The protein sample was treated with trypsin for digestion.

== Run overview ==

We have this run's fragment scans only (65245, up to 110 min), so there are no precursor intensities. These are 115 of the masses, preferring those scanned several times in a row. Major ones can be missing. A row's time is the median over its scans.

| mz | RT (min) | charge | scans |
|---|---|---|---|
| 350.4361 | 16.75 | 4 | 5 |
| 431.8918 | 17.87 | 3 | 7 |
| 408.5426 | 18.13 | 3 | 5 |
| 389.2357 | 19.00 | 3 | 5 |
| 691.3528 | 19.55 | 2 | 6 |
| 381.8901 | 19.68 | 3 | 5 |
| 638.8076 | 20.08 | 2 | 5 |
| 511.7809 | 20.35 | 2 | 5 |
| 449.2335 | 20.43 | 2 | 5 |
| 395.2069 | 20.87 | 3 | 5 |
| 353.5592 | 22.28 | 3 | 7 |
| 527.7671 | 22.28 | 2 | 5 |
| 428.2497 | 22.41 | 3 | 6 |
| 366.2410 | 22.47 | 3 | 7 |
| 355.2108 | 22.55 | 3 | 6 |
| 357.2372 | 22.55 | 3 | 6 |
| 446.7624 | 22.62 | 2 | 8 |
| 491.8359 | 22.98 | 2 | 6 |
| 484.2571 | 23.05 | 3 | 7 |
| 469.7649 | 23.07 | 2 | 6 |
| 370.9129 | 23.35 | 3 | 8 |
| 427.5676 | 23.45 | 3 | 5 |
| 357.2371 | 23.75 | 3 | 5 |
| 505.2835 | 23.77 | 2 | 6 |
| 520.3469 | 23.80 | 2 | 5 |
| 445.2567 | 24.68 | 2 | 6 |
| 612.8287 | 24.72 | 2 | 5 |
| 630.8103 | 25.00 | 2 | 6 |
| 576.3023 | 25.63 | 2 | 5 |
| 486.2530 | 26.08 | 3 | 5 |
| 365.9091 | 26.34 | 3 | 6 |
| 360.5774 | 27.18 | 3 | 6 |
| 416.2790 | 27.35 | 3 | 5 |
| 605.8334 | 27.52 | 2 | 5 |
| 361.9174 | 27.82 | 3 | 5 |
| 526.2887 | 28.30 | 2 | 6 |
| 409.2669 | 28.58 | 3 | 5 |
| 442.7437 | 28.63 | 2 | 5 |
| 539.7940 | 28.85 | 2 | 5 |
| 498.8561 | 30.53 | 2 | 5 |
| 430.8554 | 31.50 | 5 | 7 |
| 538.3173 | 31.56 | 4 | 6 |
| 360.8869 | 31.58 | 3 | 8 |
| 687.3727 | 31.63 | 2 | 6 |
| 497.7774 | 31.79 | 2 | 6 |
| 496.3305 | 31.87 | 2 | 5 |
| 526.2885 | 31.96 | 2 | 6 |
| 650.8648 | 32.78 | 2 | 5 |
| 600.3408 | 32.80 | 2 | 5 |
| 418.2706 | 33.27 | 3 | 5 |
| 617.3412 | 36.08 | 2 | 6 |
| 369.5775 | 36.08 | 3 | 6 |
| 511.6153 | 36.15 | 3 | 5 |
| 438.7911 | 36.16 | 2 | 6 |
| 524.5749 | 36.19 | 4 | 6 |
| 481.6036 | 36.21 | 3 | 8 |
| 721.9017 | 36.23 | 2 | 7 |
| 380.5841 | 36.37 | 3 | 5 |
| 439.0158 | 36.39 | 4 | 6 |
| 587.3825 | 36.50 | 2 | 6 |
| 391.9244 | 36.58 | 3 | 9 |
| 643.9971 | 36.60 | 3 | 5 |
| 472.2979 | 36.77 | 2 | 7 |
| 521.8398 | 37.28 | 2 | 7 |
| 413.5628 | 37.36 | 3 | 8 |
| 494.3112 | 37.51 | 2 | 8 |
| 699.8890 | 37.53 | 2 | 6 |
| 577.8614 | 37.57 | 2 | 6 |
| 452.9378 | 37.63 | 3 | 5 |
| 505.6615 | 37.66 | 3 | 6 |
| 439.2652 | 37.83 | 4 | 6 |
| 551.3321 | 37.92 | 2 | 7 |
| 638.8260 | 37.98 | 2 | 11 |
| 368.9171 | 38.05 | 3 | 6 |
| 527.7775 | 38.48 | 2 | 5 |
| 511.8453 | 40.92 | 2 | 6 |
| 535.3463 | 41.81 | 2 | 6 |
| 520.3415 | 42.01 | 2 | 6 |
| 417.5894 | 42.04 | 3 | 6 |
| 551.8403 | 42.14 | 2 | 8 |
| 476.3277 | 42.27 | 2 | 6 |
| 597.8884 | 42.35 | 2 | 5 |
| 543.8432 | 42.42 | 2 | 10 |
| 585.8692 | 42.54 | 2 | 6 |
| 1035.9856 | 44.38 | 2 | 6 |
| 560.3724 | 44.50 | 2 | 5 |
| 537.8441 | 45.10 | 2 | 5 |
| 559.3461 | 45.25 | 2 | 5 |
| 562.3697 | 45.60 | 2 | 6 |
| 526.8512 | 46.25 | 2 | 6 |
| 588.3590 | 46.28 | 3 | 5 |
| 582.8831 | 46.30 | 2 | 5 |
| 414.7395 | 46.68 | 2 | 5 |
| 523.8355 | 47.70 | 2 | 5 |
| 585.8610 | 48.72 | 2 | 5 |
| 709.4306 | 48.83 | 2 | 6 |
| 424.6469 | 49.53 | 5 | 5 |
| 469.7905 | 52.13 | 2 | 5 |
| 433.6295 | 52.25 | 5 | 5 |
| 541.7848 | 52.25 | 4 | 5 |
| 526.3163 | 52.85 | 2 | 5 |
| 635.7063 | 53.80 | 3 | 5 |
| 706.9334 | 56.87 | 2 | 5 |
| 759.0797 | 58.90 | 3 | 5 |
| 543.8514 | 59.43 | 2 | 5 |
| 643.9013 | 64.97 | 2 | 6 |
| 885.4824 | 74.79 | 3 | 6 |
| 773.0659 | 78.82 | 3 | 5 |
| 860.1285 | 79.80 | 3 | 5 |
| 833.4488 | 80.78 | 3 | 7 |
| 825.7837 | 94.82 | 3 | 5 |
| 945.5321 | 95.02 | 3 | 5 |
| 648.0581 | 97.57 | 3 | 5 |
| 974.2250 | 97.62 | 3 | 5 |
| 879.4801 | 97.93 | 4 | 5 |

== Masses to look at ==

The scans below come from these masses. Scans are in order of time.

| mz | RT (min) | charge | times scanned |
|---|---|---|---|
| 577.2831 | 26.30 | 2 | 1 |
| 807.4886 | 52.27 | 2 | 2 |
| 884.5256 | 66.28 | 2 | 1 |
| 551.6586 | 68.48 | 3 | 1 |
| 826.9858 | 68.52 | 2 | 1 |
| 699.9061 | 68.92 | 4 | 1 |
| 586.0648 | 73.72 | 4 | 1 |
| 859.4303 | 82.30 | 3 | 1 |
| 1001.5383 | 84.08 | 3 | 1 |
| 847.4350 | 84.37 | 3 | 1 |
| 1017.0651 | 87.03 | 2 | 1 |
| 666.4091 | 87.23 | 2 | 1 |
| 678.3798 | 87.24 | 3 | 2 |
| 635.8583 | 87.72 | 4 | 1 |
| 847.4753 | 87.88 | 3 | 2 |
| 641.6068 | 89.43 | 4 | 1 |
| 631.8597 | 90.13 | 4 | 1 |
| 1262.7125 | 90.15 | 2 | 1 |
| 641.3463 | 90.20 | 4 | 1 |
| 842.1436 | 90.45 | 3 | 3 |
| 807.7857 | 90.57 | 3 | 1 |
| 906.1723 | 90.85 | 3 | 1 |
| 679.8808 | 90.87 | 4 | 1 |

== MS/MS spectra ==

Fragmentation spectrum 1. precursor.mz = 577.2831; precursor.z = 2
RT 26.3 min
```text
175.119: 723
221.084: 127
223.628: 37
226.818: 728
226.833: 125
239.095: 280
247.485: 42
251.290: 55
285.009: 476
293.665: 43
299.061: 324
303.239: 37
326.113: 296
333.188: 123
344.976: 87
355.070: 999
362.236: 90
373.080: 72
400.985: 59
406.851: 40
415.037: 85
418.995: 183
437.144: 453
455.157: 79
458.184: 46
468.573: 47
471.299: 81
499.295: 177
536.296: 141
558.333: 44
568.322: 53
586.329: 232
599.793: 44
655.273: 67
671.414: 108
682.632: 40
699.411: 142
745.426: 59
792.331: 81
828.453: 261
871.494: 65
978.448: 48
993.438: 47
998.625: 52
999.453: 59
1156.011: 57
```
Assignments: y1 +R 175.119; y2 +C(triox) 326.113; y3 +E 455.157; y5 +SI 655.273; y6 +H 792.331; b1 +(tmtpro)-G 362.236; b2 +H 499.295; b3 +S 586.329; b4 +I 699.411; b5 +E 828.453; y3-H2O 437.144; b3-H2O 568.322; a2 471.299; a3 558.333; a4 671.414
Candidate sequences: {"(tmtpro)-GHSIEC(triox)R": "90%"}

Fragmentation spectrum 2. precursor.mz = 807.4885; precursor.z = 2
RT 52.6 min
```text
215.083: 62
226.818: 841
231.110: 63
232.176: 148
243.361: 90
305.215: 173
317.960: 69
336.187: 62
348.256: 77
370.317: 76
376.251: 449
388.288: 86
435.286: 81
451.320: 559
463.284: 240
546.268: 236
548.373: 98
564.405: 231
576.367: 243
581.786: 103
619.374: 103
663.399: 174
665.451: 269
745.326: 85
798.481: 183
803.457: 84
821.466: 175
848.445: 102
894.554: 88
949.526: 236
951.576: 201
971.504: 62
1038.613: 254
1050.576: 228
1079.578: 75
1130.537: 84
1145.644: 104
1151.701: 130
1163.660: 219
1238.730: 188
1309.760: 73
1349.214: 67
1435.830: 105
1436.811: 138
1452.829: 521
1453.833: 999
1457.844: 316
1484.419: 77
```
Assignments: y1 +K(tmtpro) 451.320; y2 +I 564.405; y3 +T 665.451; y5 +TQ 894.554; y6 +G 951.576; y7 +S 1038.613; y8 +L 1151.701; y9 +S 1238.730; b1 +(tmtpro)-A 376.251; b2 +S 463.284; b3 +L 576.367; b4 +S 663.399; b6 +GT 821.466; b7 +Q 949.526; b8 +T 1050.576; b9 +I 1163.660; b6-H2O 803.457; b9-H2O 1145.644; a1 348.256; a2 435.286; a3 548.373; precursor-H2O++ 798.481; intact tag 305.215
Candidate sequences: {"(tmtpro)-ASLSGTQTIK(tmtpro)": "99%"}

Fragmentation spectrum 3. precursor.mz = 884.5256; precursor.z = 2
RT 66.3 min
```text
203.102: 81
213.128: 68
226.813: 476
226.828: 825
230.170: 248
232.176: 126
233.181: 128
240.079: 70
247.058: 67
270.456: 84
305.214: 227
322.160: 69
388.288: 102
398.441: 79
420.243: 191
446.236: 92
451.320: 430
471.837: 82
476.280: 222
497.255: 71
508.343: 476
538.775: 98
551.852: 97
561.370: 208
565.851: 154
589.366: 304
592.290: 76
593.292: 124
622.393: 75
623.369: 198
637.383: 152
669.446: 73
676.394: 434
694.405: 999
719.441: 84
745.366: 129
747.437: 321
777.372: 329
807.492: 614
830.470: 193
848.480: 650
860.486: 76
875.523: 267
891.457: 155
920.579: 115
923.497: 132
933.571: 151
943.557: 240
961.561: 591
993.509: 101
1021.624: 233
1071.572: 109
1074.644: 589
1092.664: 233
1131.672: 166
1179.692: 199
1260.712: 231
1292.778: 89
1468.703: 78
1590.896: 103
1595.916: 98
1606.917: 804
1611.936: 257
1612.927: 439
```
Assignments: y1 +K(tmtpro) 451.320; y2 +G 508.343; y3 +E 637.383; y4 +G 694.405; y5 +I 807.492; y6 +I 920.579; y7 +T 1021.624; y8 +A 1092.664; y9 +S 1179.692; y10 +L 1292.778; b2 +(tmtpro)-GN 476.280; b3 +L 589.366; b4 +S 676.394; b5 +A 747.437; b6 +T 848.480; b7 +I 961.561; b8 +I 1074.644; b9 +G 1131.672; b10 +E 1260.712; b6-H2O 830.470; b7-H2O 943.557; a3 561.370; a5 719.441; a7 933.571; precursor-H2O++ 875.523; intact tag 305.214
Candidate sequences: {"(tmtpro)-GNLSATIIGEGK(tmtpro)": "99%"}

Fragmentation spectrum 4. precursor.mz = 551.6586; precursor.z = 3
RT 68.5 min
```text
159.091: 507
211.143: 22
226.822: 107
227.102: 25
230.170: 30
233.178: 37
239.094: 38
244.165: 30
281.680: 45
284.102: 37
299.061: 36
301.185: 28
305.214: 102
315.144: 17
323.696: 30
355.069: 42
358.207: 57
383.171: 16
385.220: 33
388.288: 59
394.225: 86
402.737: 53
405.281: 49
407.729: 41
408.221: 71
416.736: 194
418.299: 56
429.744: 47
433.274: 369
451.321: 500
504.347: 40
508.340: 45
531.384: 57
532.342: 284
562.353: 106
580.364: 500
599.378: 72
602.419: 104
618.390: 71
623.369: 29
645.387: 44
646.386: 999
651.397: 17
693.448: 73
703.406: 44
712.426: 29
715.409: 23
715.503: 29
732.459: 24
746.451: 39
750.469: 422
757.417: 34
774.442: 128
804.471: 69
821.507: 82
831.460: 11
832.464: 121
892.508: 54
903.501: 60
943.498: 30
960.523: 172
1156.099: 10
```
Assignments: y1 +K(tmtpro) 451.321; y2 +E 580.364; y3 +L 693.448; y4 +G 750.469; y5 +A 821.507; b1 +(tmtpro)-Q 433.274; b2 +V 532.342; b3 +N 646.386; b4 +W 832.464; b5 +A 903.501; b6 +G 960.523; y2-H2O 562.353; y2-H2O++ 281.680; y4-H2O 732.459; b6-NH3 943.498; a1 405.281; a2 504.347; a3 618.390; a4 804.471; WAG internal 315.144; imm(W) 159.091; intact tag 305.214
Candidate sequences: {"(tmtpro)-QVNWAGLEK(tmtpro)": "99%"}

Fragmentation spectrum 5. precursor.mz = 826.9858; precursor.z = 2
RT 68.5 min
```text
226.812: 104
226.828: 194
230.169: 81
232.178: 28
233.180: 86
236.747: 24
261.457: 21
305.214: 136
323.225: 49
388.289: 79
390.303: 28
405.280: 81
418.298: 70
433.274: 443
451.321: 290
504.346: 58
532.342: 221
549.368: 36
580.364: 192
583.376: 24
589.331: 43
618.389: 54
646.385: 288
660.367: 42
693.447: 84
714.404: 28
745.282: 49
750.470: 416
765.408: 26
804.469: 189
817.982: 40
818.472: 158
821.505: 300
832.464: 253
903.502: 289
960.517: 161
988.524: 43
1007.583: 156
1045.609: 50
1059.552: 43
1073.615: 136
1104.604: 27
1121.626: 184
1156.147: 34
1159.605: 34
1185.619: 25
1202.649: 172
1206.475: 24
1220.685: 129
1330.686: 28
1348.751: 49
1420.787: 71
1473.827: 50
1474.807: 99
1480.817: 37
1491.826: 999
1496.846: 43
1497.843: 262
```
The same neutral mass as scan 4, in a different charge state and at about the same time. The peaks in common include that scan's b4, b5, b6, y1, y2, y3, y4 and y5.
Assignments: y1 +K(tmtpro) 451.321; y2 +E 580.364; y3 +L 693.447; y4 +G 750.470; y5 +A 821.505; y6 +W 1007.583; y7 +N 1121.626; y8 +V 1220.685; b1 +(tmtpro)-Q 433.274; b2 +V 532.342; b3 +N 646.385; b4 +W 832.464; b5 +A 903.502; b6 +G 960.517; b7 +L 1073.615; b8 +E 1202.649; y7-NH3 1104.604; b8-NH3 1185.619; a1 405.280; a2 504.346; a3 618.389; a4 804.469; a7 1045.609; precursor-H2O++ 817.982; precursor-NH3++ 818.472; intact tag 305.214
Candidate sequences: {"(tmtpro)-QVNWAGLEK(tmtpro)": "99%"}

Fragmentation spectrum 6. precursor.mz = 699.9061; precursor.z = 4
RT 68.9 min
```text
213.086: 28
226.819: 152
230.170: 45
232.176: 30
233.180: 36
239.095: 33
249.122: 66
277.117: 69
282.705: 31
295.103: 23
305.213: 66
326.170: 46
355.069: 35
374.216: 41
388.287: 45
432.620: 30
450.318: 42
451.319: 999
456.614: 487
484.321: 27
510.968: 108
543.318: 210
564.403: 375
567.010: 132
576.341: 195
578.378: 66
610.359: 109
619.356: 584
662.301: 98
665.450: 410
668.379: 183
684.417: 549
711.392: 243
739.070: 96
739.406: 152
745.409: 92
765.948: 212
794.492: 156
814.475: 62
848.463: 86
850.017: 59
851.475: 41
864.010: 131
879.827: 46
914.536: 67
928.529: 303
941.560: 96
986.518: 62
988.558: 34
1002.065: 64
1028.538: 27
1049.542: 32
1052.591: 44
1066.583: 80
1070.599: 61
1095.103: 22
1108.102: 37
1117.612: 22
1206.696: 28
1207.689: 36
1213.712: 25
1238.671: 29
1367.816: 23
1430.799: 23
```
Assignments: y1 +K(tmtpro) 451.319; y2 +I 564.403; y2++ 282.705; y3 +T 665.450; y4 +E 794.492; y5 +F 941.560; y6 +E 1070.599; b4++ 578.378; b6 +PD 1367.816; b6++ 684.417; b6+++ 456.614; b7++ +Y 765.948; b7+++ 510.968; b8++ +P 814.475; b8+++ 543.318; b9++ +V 864.010; b9+++ 576.341; b10++ +E 928.529; b10+++ 619.356; b11++ +F 1002.065; b11+++ 668.379; b12++ +E 1066.583; b12+++ 711.392; y6-H2O 1052.591; b13-H2O++ 1108.102; PD internal 213.086; EF-CO internal 249.122; EF internal 277.117; PVE internal 326.170; intact tag 305.213
Candidate sequences: {"(tmtpro)-RVYK(tmtpro)PDYPVEFETIK(tmtpro)": "99%"}

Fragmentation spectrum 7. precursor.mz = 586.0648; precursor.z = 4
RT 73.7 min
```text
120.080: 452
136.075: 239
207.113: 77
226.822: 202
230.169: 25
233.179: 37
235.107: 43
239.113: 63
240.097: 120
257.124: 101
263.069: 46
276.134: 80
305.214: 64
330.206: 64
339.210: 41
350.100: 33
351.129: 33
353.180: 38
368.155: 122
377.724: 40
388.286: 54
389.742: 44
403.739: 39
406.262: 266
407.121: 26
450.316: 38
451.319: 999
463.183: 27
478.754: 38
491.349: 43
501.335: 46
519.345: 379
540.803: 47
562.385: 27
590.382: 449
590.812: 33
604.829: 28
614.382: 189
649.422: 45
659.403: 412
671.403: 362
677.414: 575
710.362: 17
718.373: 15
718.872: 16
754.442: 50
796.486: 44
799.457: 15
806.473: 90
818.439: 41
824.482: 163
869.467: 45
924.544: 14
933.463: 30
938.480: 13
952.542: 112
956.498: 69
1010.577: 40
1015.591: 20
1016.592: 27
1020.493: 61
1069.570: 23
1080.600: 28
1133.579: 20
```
Assignments: y1 +K(tmtpro) 451.319; y2 +Y 614.382; y3 +G 671.403; y4 +M(ox) 818.439; y5 +D 933.463; y6 +S 1020.493; y7 +L 1133.579; b1 +(tmtpro)-T 406.262; b2 +I 519.345; b3 +A 590.382; b4 +S 677.414; b5 +F 824.482; b6 +Q 952.542; b7 +Q 1080.600; y4-CH4SO 754.442; y5-CH4SO 869.467; y6-CH4SO 956.498; b2-H2O 501.335; b4-H2O 659.403; b5-H2O 806.473; a2 491.349; a3 562.385; a4 649.422; a5 796.486; a6 924.544; SF-CO internal 207.113; SF internal 235.107; QQ internal 257.124; DM(ox) internal 263.069; FQ internal 276.134; SDM(ox) internal 350.100; SDM(ox)G internal 407.121; LSDM(ox) internal 463.183; imm(F) 120.080; imm(Y) 136.075; intact tag 305.214
Candidate sequences: {"(tmtpro)-TIASFQQQLSDM(ox)GYK(tmtpro)": "99%"}

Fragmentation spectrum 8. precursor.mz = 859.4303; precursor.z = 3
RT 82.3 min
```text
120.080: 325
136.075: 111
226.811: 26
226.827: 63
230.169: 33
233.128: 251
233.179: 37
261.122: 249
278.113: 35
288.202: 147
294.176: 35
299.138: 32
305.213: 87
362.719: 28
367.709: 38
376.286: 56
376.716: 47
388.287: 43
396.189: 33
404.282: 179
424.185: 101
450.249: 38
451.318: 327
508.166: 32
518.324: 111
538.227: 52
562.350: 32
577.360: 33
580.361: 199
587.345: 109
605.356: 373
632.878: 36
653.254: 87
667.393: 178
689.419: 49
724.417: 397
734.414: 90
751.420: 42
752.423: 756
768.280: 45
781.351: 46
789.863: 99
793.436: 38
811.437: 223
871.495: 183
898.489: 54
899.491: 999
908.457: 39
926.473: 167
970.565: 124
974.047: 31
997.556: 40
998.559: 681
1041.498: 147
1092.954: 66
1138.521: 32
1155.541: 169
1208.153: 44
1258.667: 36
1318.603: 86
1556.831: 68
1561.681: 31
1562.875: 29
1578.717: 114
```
Assignments: y1 +K(tmtpro) 451.318; y2 +E 580.361; y3 +S 667.393; y4 +G 724.417; y6 +DS 926.473; y7 +D 1041.498; y8 +N 1155.541; y9 +Y 1318.603; y11 +PY 1578.717; y11++ 789.863; b1 +(tmtpro)-V 404.282; b2 +N 518.324; b3 +S 605.356; b4 +F 752.423; b5 +F 899.491; b6 +V 998.559; b8 +PY 1258.667; y2-H2O 562.350; y5-H2O 793.436; y6-H2O 908.457; y8-NH3 1138.521; y11-NH3 1561.681; y11-NH3++ 781.351; b3-H2O 587.345; b4-H2O 734.414; a1 376.286; a3 577.360; a5 871.495; a6 970.565; PY-CO internal 233.128; PY internal 261.122; YN internal 278.113; PYY internal 424.185; YNDD internal 508.166; PYYN internal 538.227; PYYND internal 653.254; PYYNDD internal 768.280; imm(F) 120.080; imm(Y) 136.075; intact tag 305.213
Candidate sequences: {"(tmtpro)-VNSFFVPYYNDDSGSEK(tmtpro)": "99%"}

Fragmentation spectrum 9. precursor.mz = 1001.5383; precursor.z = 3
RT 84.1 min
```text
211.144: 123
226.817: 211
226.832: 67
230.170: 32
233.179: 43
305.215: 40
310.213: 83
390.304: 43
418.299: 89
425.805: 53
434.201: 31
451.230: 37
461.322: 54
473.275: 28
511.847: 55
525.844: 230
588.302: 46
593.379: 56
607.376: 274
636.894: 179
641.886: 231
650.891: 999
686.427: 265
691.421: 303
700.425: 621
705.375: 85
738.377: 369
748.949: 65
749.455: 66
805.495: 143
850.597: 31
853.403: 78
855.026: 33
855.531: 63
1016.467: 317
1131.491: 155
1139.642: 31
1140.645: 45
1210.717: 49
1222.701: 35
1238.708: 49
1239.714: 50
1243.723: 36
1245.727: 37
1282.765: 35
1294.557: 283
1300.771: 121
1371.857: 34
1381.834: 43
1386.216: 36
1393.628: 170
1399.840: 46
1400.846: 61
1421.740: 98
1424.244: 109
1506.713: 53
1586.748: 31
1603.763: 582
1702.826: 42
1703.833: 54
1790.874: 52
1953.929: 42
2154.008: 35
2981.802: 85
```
Assignments: y3 +FER 451.230; y6 +TSV 738.377; y7 +D 853.403; y8 +Y 1016.467; y9 +D 1131.491; y10 +Y 1294.557; y11 +V 1393.628; y12 +I 1506.713; y13 +P 1603.763; y14 +V 1702.826; b1 +(tmtpro)-L 418.299; b2 +K(tmtpro) 850.597; b2++ 425.805; b3++ +A 461.322; b4++ +E 525.844; b5++ +Y 607.376; b6 +S 1300.771; b6++ 650.891; b7 +V 1399.840; b7++ 700.425; b8++ +P 748.949; b9++ +I 805.495; b10++ +V 855.026; y3-NH3 434.201; y13-NH3 1586.748; b6-H2O 1282.765; b6-H2O++ 641.886; b7-H2O 1381.834; b7-H2O++ 691.421; a1 390.304; a7 1371.857; PI internal 211.144; VPI internal 310.213; PIVY internal 473.275; PIVYD internal 588.302; intact tag 305.215; b8++ M+1 749.455; b10++ M+1 855.531; b7 M+1 1400.846; y14 M+1 1703.833
Candidate sequences: {"(tmtpro)-LK(tmtpro)AEYSVPIVYDYDTSVFER": "99%"}

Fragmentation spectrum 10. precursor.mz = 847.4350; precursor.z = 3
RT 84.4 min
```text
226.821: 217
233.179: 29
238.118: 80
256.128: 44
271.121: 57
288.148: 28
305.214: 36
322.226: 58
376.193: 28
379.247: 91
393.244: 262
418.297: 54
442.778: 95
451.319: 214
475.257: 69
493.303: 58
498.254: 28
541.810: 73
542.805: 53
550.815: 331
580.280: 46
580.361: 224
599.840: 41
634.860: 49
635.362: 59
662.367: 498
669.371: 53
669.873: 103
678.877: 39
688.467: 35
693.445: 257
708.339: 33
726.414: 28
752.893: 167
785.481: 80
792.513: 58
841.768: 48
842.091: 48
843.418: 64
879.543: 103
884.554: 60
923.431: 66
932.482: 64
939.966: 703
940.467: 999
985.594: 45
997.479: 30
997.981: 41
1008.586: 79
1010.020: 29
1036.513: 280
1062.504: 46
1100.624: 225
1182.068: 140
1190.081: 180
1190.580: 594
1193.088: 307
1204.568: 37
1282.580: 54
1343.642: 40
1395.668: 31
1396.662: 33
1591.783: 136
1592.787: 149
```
Assignments: y4 376.193; y6 +GF 580.280; y7 +Q 708.339; y9 +SQ 923.431; y10 +L 1036.513; y12 +MD 1282.580; y13 +L 1395.668; y15 +PV 1591.783; y17++ +MR 939.966; y18++ +D 997.479; b1 +(tmtpro)-I 418.297; b3 +ED 662.367; b5++ +MR 475.257; b10++ 752.893; b5-NH3 932.482; intact tag 305.214; y17++ M+1 940.467; y18++ M+1 997.981; y13 M+1 1396.662; y15 M+1 1592.787
Candidate sequences: {"(tmtpro)-IEDMRPVLMDLSQQGFSGGR": "99%"}

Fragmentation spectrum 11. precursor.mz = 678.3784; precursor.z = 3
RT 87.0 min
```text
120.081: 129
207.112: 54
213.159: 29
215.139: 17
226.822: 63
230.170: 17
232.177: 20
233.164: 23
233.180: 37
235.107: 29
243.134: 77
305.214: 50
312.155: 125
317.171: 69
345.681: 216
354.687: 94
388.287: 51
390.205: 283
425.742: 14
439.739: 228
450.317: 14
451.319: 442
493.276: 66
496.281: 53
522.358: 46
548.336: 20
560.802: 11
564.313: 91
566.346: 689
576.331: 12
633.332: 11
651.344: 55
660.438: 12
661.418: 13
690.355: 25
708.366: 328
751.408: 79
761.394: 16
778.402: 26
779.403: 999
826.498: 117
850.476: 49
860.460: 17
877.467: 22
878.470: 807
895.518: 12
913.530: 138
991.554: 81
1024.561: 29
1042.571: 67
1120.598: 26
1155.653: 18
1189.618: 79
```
Assignments: y1 +K(tmtpro) 451.319; y2 +D 566.346; y4 +FL 826.498; y5 +S 913.530; y6 +E 1042.571; y7 +I 1155.653; b2 +(tmtpro)-GM 493.276; b3 +A 564.313; b4 +S 651.344; b5 +G 708.366; b6 +A 779.403; b7 +V 878.470; b8 +I 991.554; b9 +E 1120.598; y2-H2O 548.336; y3-H2O 661.418; y5-H2O 895.518; y6-H2O 1024.561; b4-H2O 633.332; b5-H2O 690.355; b6-H2O 761.394; b7-H2O 860.460; b10-H2O 1189.618; a6 751.408; a7 850.476; SF-CO internal 207.112; VI internal 213.159; IE-CO internal 215.139; SF internal 235.107; IE internal 243.134; imm(F) 120.081; intact tag 305.214
Candidate sequences: {"(tmtpro)-GMASGAVIESFLDK(tmtpro)": "99%"}

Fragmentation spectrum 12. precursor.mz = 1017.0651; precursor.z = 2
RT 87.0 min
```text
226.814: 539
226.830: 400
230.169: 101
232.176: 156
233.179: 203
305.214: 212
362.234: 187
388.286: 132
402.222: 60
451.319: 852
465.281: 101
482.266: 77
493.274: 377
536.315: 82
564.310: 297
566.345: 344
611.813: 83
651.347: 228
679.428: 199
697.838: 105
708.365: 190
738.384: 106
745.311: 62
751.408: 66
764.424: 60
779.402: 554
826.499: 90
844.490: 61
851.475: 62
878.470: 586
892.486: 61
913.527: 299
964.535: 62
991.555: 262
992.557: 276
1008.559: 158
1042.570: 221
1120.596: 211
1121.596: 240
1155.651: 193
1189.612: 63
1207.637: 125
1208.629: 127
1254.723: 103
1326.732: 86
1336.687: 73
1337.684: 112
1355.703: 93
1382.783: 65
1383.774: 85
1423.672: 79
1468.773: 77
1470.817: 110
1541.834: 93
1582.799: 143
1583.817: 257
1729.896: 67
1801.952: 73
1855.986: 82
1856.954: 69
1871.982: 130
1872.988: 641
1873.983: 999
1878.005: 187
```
The same neutral mass as scan 11, at another charge and at about the same time. The peaks in common include scan 11's b8, b9, y1, y2, y4, y5, y6 and y7.
Assignments: y1 +K(tmtpro) 451.319; y2 +D 566.345; y3 +L 679.428; y4 +F 826.499; y5 +S 913.527; y6 +E 1042.570; y7 +I 1155.651; y8 +V 1254.723; y10 +GA 1382.783; b1 +(tmtpro)-G 362.234; b2 +M 493.274; b3 +A 564.310; b4 +S 651.347; b5 +G 708.365; b6 +A 779.402; b7 +V 878.470; b8 +I 991.555; b9 +E 1120.596; b10 +S 1207.637; b13 +FLD 1582.799; b10-H2O 1189.612; b11-H2O 1336.687; a2 465.281; a3 536.315; a6 751.408; intact tag 305.214; b8 M+1 992.557; b9 M+1 1121.596; b11-H2O M+1 1337.684; y10 M+1 1383.774
Candidate sequences: {"(tmtpro)-GMASGAVIESFLDK(tmtpro)": "99%"}

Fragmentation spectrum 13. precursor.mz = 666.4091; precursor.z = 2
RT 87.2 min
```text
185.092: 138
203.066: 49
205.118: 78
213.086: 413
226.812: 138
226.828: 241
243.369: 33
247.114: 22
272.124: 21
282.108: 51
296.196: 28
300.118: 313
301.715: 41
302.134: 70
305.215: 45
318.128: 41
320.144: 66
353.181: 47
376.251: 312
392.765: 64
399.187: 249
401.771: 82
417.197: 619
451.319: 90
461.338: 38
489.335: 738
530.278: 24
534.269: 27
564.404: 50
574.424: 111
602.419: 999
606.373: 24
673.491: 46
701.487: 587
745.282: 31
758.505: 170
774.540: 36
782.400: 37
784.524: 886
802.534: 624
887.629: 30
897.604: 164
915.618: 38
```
Assignments: y2 +SV 205.118; y3 +D 320.144; y4 +P 417.197; y5 +I 530.278; b1 +(tmtpro)-A 376.251; b2 +L 489.335; b3 +I 602.419; b4 +V 701.487; b5 +T 802.534; b6 +I 915.618; y3-H2O 302.134; y4-H2O 399.187; b5-H2O 784.524; b6-H2O 897.604; a2 461.338; a3 574.424; a4 673.491; a5 774.540; a6 887.629; PD-CO internal 185.092; DS internal 203.066; PD internal 213.086; PDS-H2O internal 282.108; PDS internal 300.118; intact tag 305.215
Candidate sequences: {"(tmtpro)-ALIVTIPDSV": "99%"}

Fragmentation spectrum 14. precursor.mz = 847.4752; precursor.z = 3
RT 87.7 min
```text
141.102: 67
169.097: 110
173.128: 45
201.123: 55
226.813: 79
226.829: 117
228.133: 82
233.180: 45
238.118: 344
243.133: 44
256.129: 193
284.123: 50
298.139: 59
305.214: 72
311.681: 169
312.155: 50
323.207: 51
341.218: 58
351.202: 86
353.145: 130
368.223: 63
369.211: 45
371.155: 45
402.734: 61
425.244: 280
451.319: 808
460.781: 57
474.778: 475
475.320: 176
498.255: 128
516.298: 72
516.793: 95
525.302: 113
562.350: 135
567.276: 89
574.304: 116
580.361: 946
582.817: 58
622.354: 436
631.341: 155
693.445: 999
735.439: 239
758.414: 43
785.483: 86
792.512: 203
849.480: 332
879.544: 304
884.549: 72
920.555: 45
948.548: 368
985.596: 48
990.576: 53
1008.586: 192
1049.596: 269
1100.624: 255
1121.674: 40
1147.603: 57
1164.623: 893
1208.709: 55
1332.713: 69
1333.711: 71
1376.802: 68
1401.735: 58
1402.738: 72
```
Assignments: y1 +K(tmtpro) 451.319; y2 +E 580.361; y3 +L 693.445; y4 +V 792.512; y5 +S 879.544; y6 +E 1008.586; y7 +I 1121.674; y8 +S 1208.709; y10 +PA 1376.802; b2 +(tmtpro)-GL 475.320; b3 +M(ox) 622.354; b4 +L 735.439; b5 +N 849.480; b6 +V 948.548; b7 +T 1049.596; b8 +D 1164.623; b10 +PA 1332.713; y2-H2O 562.350; y6-H2O 990.576; b5-CH4SO 785.483; b6-CH4SO 884.549; b7-CH4SO 985.596; b8-CH4SO 1100.624; b8-NH3 1147.603; b11-H2O 1401.735; a6 920.555; PA-CO internal 141.102; PA internal 169.097; VT-CO internal 173.128; VT internal 201.123; LN internal 228.133; PAS-H2O internal 238.118; IE internal 243.133; PAS internal 256.129; DPA internal 284.123; PASI internal 369.211; DPAS internal 371.155; PASIE internal 498.255; intact tag 305.214; b10 M+1 1333.711; b11-H2O M+1 1402.738
Candidate sequences: {"(tmtpro)-GLM(ox)LNVTDPASIESVLEK(tmtpro)": "99%"}

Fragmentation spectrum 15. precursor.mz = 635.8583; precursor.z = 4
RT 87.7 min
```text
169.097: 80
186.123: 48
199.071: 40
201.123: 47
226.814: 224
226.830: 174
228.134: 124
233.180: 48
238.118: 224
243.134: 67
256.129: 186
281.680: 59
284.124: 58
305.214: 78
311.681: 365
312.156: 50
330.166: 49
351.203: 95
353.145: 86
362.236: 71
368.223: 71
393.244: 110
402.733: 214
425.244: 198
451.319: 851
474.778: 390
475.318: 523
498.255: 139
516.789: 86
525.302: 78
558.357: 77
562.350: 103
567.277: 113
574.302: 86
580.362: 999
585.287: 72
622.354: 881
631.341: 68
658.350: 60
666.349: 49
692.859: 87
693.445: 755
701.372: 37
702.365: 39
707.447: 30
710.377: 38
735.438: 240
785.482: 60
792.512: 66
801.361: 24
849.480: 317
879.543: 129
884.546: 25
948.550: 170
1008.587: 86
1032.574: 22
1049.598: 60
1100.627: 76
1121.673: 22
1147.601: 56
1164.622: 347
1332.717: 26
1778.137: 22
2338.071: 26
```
Same neutral mass as scan 14, at another charge and at about the same time. Shared peaks include scan 14's b10, y1, y2, y3, y4, y5, y6 and y7.
Assignments: y1 +K(tmtpro) 451.319; y2 +E 580.362; y3 +L 693.445; y4 +V 792.512; y5 +S 879.543; y6 +E 1008.587; y7 +I 1121.673; b1 +(tmtpro)-G 362.236; b2 +L 475.318; b3 +M(ox) 622.354; b4 +L 735.438; b5 +N 849.480; b6 +V 948.550; b7 +T 1049.598; b8 +D 1164.622; b10 +PA 1332.717; y2-H2O 562.350; y2-H2O++ 281.680; b3-CH4SO 558.357; b5-CH4SO 785.482; b6-CH4SO 884.546; b7-NH3 1032.574; b8-CH4SO 1100.627; b8-NH3 1147.601; a4 707.447; PA internal 169.097; VT internal 201.123; LN internal 228.134; PAS-H2O internal 238.118; IE internal 243.134; PAS internal 256.129; DPA internal 284.124; SIE-H2O internal 312.156; SIE internal 330.166; PASIE internal 498.255; PASIES internal 585.287; intact tag 305.214
Candidate sequences: {"(tmtpro)-GLM(ox)LNVTDPASIESVLEK(tmtpro)": "99%"}

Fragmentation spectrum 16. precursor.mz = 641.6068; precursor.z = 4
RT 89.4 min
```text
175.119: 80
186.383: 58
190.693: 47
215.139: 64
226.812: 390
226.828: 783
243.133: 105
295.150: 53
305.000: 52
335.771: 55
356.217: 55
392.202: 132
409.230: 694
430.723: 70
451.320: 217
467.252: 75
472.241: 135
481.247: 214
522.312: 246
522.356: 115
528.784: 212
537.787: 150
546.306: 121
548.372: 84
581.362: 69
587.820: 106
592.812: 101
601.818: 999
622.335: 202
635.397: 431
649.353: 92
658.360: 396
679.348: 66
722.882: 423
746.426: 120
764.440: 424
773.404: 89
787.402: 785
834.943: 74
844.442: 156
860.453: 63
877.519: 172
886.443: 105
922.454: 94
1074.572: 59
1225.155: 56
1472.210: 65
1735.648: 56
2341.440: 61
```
Assignments: y1 +R 175.119; y3 +PH 409.230; y4 +L 522.312; y5 +L 635.397; y6 +E 764.440; y7 +L 877.519; b3 +(tmtpro)-TTN(deam) 622.335; b5++ +TH 430.723; b6++ +T 481.247; b7 +L 1074.572; b7++ 537.787; b8++ +Q 601.818; b9++ +I 658.360; b10++ +E 722.882; b11++ +E 787.402; y2-NH3 295.150; y3-NH3 392.202; y6-H2O 746.426; b6-H2O++ 472.241; b7-H2O++ 528.784; b8-H2O++ 592.812; b9-H2O++ 649.353; b12-H2O++ 834.943; TL internal 215.139; IE internal 243.133; EIL internal 356.217
Candidate sequences: {"(tmtpro)-TTN(deam)THTLQIEEILELLPHR": "95%"}

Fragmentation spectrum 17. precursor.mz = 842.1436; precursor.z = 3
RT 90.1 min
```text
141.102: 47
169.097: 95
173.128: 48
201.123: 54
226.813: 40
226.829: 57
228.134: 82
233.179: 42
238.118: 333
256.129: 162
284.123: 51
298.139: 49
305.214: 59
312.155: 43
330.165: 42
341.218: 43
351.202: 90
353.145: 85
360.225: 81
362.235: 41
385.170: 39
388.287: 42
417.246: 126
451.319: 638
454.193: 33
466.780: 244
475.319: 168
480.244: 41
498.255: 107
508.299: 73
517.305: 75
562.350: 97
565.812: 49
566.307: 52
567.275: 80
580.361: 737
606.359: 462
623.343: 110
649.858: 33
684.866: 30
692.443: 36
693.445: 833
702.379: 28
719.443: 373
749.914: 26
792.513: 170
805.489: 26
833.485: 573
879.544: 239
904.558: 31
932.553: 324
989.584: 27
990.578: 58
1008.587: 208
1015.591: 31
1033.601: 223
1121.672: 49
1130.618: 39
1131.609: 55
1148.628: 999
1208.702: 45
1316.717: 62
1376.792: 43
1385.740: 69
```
Relative to scan 14, the neutral mass is about 15.99 Da lighter. Shared peaks include scan 14's y2, y3, y4, y5, y6, y7, y8 and y10. Moved by the same mass: that scan's b3 to 606.359, b4 to 719.443, b5 to 833.485, b6 to 932.553, b7 to 1033.601.
Assignments: y1 +K(tmtpro) 451.319; y2 +E 580.361; y3 +L 693.445; y4 +V 792.513; y5 +S 879.544; y6 +E 1008.587; y7 +I 1121.672; y8 +S 1208.702; y10 +PA 1376.792; b1 +(tmtpro)-G 362.235; b2 +L 475.319; b3 +M 606.359; b4 +L 719.443; b5 +N 833.485; b6 +V 932.553; b7 +T 1033.601; b8 +D 1148.628; b10 +PA 1316.717; y2-H2O 562.350; y6-H2O 990.578; b7-H2O 1015.591; b8-H2O 1130.618; b8-NH3 1131.609; b11-H2O 1385.740; a5 805.489; a6 904.558; PA-CO internal 141.102; PA internal 169.097; VT-CO internal 173.128; VT internal 201.123; LN internal 228.134; PAS-H2O internal 238.118; PAS internal 256.129; DPA internal 284.123; SIE-H2O internal 312.155; SIE internal 330.165; TDPA internal 385.170; PASIE internal 498.255; intact tag 305.214
Candidate sequences: {"(tmtpro)-GLMLNVTDPASIESVLEK(tmtpro)": "99%"}

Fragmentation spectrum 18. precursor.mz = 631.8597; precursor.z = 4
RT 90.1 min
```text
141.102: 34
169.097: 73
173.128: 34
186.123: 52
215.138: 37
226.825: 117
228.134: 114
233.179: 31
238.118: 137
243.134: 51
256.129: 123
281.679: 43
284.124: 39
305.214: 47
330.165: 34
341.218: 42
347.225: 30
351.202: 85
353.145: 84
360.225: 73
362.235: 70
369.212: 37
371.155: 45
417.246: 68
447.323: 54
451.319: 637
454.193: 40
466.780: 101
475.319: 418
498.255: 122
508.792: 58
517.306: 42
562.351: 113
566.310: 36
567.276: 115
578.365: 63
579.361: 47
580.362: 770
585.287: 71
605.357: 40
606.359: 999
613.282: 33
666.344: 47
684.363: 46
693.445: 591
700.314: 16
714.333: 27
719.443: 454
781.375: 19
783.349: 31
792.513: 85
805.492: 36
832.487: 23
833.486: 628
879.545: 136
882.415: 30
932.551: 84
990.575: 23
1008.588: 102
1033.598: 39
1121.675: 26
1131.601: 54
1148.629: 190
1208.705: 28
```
Same neutral mass as scan 17, in a different charge state and at about the same time. Recurring here: scan 17's y1, y2, y3, y4, y5, y6, y7 and y8.
Assignments: y1 +K(tmtpro) 451.319; y2 +E 580.362; y3 +L 693.445; y3++ 347.225; y4 +V 792.513; y5 +S 879.545; y6 +E 1008.588; y7 +I 1121.675; y8 +S 1208.705; b1 +(tmtpro)-G 362.235; b2 +L 475.319; b3 +M 606.359; b4 +L 719.443; b5 +N 833.486; b6 +V 932.551; b7 +T 1033.598; b8 +D 1148.629; y2-H2O 562.351; y2-H2O++ 281.679; y6-H2O 990.575; b8-NH3 1131.601; a2 447.323; a3 578.365; a5 805.492; PA-CO internal 141.102; PA internal 169.097; IE-CO internal 215.138; LN internal 228.134; PAS-H2O internal 238.118; IE internal 243.134; PAS internal 256.129; DPA internal 284.124; SIE internal 330.165; PASI internal 369.212; DPAS internal 371.155; PASIE internal 498.255; PASIES internal 585.287; intact tag 305.214
Candidate sequences: {"(tmtpro)-GLMLNVTDPASIESVLEK(tmtpro)": "99%"}

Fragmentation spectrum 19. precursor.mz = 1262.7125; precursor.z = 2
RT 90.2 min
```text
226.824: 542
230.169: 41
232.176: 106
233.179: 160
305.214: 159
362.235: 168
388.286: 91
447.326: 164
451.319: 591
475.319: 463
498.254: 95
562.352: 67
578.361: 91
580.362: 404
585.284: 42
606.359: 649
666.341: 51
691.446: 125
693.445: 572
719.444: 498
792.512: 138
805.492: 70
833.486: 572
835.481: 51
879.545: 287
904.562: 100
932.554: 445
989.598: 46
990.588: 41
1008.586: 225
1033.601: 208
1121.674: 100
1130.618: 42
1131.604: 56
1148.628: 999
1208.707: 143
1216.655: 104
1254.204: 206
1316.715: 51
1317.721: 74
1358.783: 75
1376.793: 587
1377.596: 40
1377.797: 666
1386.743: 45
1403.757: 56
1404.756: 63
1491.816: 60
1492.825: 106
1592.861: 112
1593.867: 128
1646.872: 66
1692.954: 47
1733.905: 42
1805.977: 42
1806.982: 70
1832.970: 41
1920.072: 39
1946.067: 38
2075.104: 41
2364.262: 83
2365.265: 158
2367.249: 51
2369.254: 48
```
Same neutral mass as scan 18, at another charge and at about the same time. Shared peaks include scan 18's y1, y2, y3, y4, y5, y6, y7 and y8.
Assignments: y1 +K(tmtpro) 451.319; y2 +E 580.362; y3 +L 693.445; y4 +V 792.512; y5 +S 879.545; y6 +E 1008.586; y7 +I 1121.674; y8 +S 1208.707; y10 +PA 1376.793; y11 +D 1491.816; y12 +T 1592.861; y14 +NV 1805.977; b1 +(tmtpro)-G 362.235; b2 +L 475.319; b3 +M 606.359; b4 +L 719.444; b5 +N 833.486; b6 +V 932.554; b7 +T 1033.601; b8 +D 1148.628; b10 +PA 1316.715; b11 +S 1403.757; y2-H2O 562.352; y10-H2O 1358.783; b8-H2O 1130.618; b8-NH3 1131.604; a2 447.326; a3 578.361; a4 691.446; a5 805.492; a6 904.562; precursor-NH3++ 1254.204; PASIE internal 498.254; PASIES internal 585.284; intact tag 305.214; b10 M+1 1317.721; y10 M+1 1377.797; b11 M+1 1404.756; y11 M+1 1492.825; y12 M+1 1593.867; y14 M+1 1806.982
Candidate sequences: {"(tmtpro)-GLMLNVTDPASIESVLEK(tmtpro)": "99%"}

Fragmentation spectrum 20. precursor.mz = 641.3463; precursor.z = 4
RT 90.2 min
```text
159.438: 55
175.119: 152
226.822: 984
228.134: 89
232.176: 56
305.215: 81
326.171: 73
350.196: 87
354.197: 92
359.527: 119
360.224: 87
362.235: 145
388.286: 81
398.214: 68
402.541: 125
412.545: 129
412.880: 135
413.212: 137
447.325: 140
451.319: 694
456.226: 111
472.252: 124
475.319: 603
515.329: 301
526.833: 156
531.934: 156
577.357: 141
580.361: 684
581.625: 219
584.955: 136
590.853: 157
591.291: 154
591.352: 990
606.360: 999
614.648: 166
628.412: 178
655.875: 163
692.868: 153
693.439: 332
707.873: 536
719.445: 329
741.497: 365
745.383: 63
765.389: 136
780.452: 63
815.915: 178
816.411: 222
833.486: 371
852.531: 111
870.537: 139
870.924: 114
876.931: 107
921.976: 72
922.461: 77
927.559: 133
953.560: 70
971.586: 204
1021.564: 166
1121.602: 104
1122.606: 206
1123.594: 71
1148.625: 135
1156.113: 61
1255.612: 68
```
Relative to scan 19, the neutral mass is about 37.95 Da heavier. The peaks in common include scan 19's b2, b3, b4, b5, b8, y1, y2 and y3.
Assignments: y1 +K(tmtpro) 451.319; y2 +E 580.361; y3 +L 693.439; y10++ 707.873; y11++ +D 765.389; y12++ +T 815.915; y14++ +NV 922.461; b1 +(tmtpro)-G 362.235; b2 +L 475.319; b3 +M 606.360; b4 +L 719.445; b5 +N 833.486; b8 +VTD 1148.625; a2 447.325; intact tag 305.215; y12++ M+1 816.411
Candidate sequences: {"(tmtpro)-GLMLNVTDPASIESVLEK(tmtpro), carrying a calcium ion in place of two protons (+37.947 Da) at an undetermined site": "90%"}

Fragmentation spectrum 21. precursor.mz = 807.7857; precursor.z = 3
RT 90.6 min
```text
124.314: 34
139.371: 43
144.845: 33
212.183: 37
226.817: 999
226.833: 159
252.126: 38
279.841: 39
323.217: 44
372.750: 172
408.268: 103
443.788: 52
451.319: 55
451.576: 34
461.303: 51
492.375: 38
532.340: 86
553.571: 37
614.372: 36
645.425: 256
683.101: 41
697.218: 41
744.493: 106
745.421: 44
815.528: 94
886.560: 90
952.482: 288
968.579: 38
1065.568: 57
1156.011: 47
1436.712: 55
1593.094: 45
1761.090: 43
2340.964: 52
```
Assignments: y8 952.482; y9 +L 1065.568; y12 +NQE 1436.712; b2 +(tmtpro)-GV 461.303; b3 +A 532.340; b4 +I 645.425; b5 +V 744.493; b6 +A 815.528; b7 +A 886.560
Candidate sequences: {"(tmtpro)-GVAIVAAVNQELPVFEYAAR": "90%"}

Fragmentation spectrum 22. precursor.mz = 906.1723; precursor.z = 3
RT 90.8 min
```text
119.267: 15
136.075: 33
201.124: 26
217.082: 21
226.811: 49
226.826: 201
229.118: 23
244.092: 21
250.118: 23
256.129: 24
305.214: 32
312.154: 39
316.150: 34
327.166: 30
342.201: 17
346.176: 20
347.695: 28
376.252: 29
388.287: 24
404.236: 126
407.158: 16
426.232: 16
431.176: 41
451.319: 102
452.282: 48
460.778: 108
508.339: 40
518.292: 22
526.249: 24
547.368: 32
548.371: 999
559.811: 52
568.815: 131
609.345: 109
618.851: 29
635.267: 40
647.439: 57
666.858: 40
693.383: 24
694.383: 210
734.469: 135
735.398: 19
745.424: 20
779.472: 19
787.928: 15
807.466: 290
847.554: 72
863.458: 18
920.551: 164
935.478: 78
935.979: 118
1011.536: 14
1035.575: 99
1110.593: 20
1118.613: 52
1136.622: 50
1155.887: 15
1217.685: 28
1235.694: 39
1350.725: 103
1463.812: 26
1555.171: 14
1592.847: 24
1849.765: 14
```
Assignments: y1 +K(tmtpro) 451.319; y2 +P 548.371; y3 +V 647.439; y4 +S 734.469; y5 +I 847.554; b1 +(tmtpro)-F 452.282; b4 +GGQ 694.383; b5 +I 807.466; b6 +L 920.551; b7 +D 1035.575; b8 +T 1136.622; b9 +V 1235.694; b10 +D 1350.725; b11 +I 1463.812; b12 +E 1592.847; b8-H2O 1118.613; b9-H2O 1217.685; a5 779.472; TV internal 201.124; DT internal 217.082; LD internal 229.118; EN internal 244.092; DTV internal 316.150; ILD internal 342.201; ENY internal 407.158; DTVD internal 431.176; imm(Y) 136.075; intact tag 305.214
Candidate sequences: {"(tmtpro)-FGGQILDTVDIENYISVPK(tmtpro)": "99%"}

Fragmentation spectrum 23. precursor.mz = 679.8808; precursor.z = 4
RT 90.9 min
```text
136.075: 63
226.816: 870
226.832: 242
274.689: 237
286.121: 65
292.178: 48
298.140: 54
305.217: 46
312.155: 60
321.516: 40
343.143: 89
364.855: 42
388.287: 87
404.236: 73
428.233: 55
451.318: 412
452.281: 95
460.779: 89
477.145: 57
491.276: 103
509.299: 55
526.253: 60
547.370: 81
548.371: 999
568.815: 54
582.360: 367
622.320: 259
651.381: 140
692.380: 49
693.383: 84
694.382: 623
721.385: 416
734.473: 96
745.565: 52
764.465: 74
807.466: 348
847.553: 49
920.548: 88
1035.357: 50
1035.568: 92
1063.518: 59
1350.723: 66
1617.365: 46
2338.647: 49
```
The same neutral mass as scan 22, at another charge and at about the same time. Recurring here: scan 22's b5, b6, b7, b10, y1, y2, y4 and y5.
Assignments: y1 +K(tmtpro) 451.318; y2 +P 548.371; y2++ 274.689; y4 +SV 734.473; y5 +I 847.553; b1 +(tmtpro)-F 452.281; b2 +G 509.299; b4 +GQ 694.382; b5 +I 807.466; b6 +L 920.548; b7 +D 1035.568; b10 +TVD 1350.723; imm(Y) 136.075
Candidate sequences: {"(tmtpro)-FGGQILDTVDIENYISVPK(tmtpro)": "99%"}

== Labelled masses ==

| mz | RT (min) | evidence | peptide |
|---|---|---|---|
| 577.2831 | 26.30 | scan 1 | (tmtpro)-GHSIEC(triox)R |
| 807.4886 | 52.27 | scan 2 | (tmtpro)-ASLSGTQTIK(tmtpro) |
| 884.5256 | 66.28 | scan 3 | (tmtpro)-GNLSATIIGEGK(tmtpro) |
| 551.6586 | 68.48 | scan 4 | (tmtpro)-QVNWAGLEK(tmtpro) |
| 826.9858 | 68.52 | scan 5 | (tmtpro)-QVNWAGLEK(tmtpro) |
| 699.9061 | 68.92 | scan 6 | (tmtpro)-RVYK(tmtpro)PDYPVEFETIK(tmtpro) |
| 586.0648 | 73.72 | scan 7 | (tmtpro)-TIASFQQQLSDM(ox)GYK(tmtpro) |
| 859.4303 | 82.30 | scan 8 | (tmtpro)-VNSFFVPYYNDDSGSEK(tmtpro) |
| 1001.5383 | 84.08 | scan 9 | (tmtpro)-LK(tmtpro)AEYSVPIVYDYDTSVFER |
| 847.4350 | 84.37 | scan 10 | (tmtpro)-IEDMRPVLMDLSQQGFSGGR |
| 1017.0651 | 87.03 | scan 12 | (tmtpro)-GMASGAVIESFLDK(tmtpro) |
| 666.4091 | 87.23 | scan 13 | (tmtpro)-ALIVTIPDSV |
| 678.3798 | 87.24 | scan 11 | (tmtpro)-GMASGAVIESFLDK(tmtpro) |
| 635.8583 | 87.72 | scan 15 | (tmtpro)-GLM(ox)LNVTDPASIESVLEK(tmtpro) |
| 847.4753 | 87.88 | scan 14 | (tmtpro)-GLM(ox)LNVTDPASIESVLEK(tmtpro) |
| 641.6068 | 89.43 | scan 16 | (tmtpro)-TTN(deam)THTLQIEEILELLPHR |
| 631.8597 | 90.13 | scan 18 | (tmtpro)-GLMLNVTDPASIESVLEK(tmtpro) |
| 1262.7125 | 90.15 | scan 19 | (tmtpro)-GLMLNVTDPASIESVLEK(tmtpro) |
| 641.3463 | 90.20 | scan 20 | (tmtpro)-GLMLNVTDPASIESVLEK(tmtpro) with a calcium ion in place of two protons (+37.947 Da) (unlocalised) |
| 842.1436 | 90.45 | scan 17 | (tmtpro)-GLMLNVTDPASIESVLEK(tmtpro) |
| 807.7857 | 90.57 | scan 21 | (tmtpro)-GVAIVAAVNQELPVFEYAAR |
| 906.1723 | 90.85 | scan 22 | (tmtpro)-FGGQILDTVDIENYISVPK(tmtpro) |
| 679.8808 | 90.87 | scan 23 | (tmtpro)-FGGQILDTVDIENYISVPK(tmtpro) |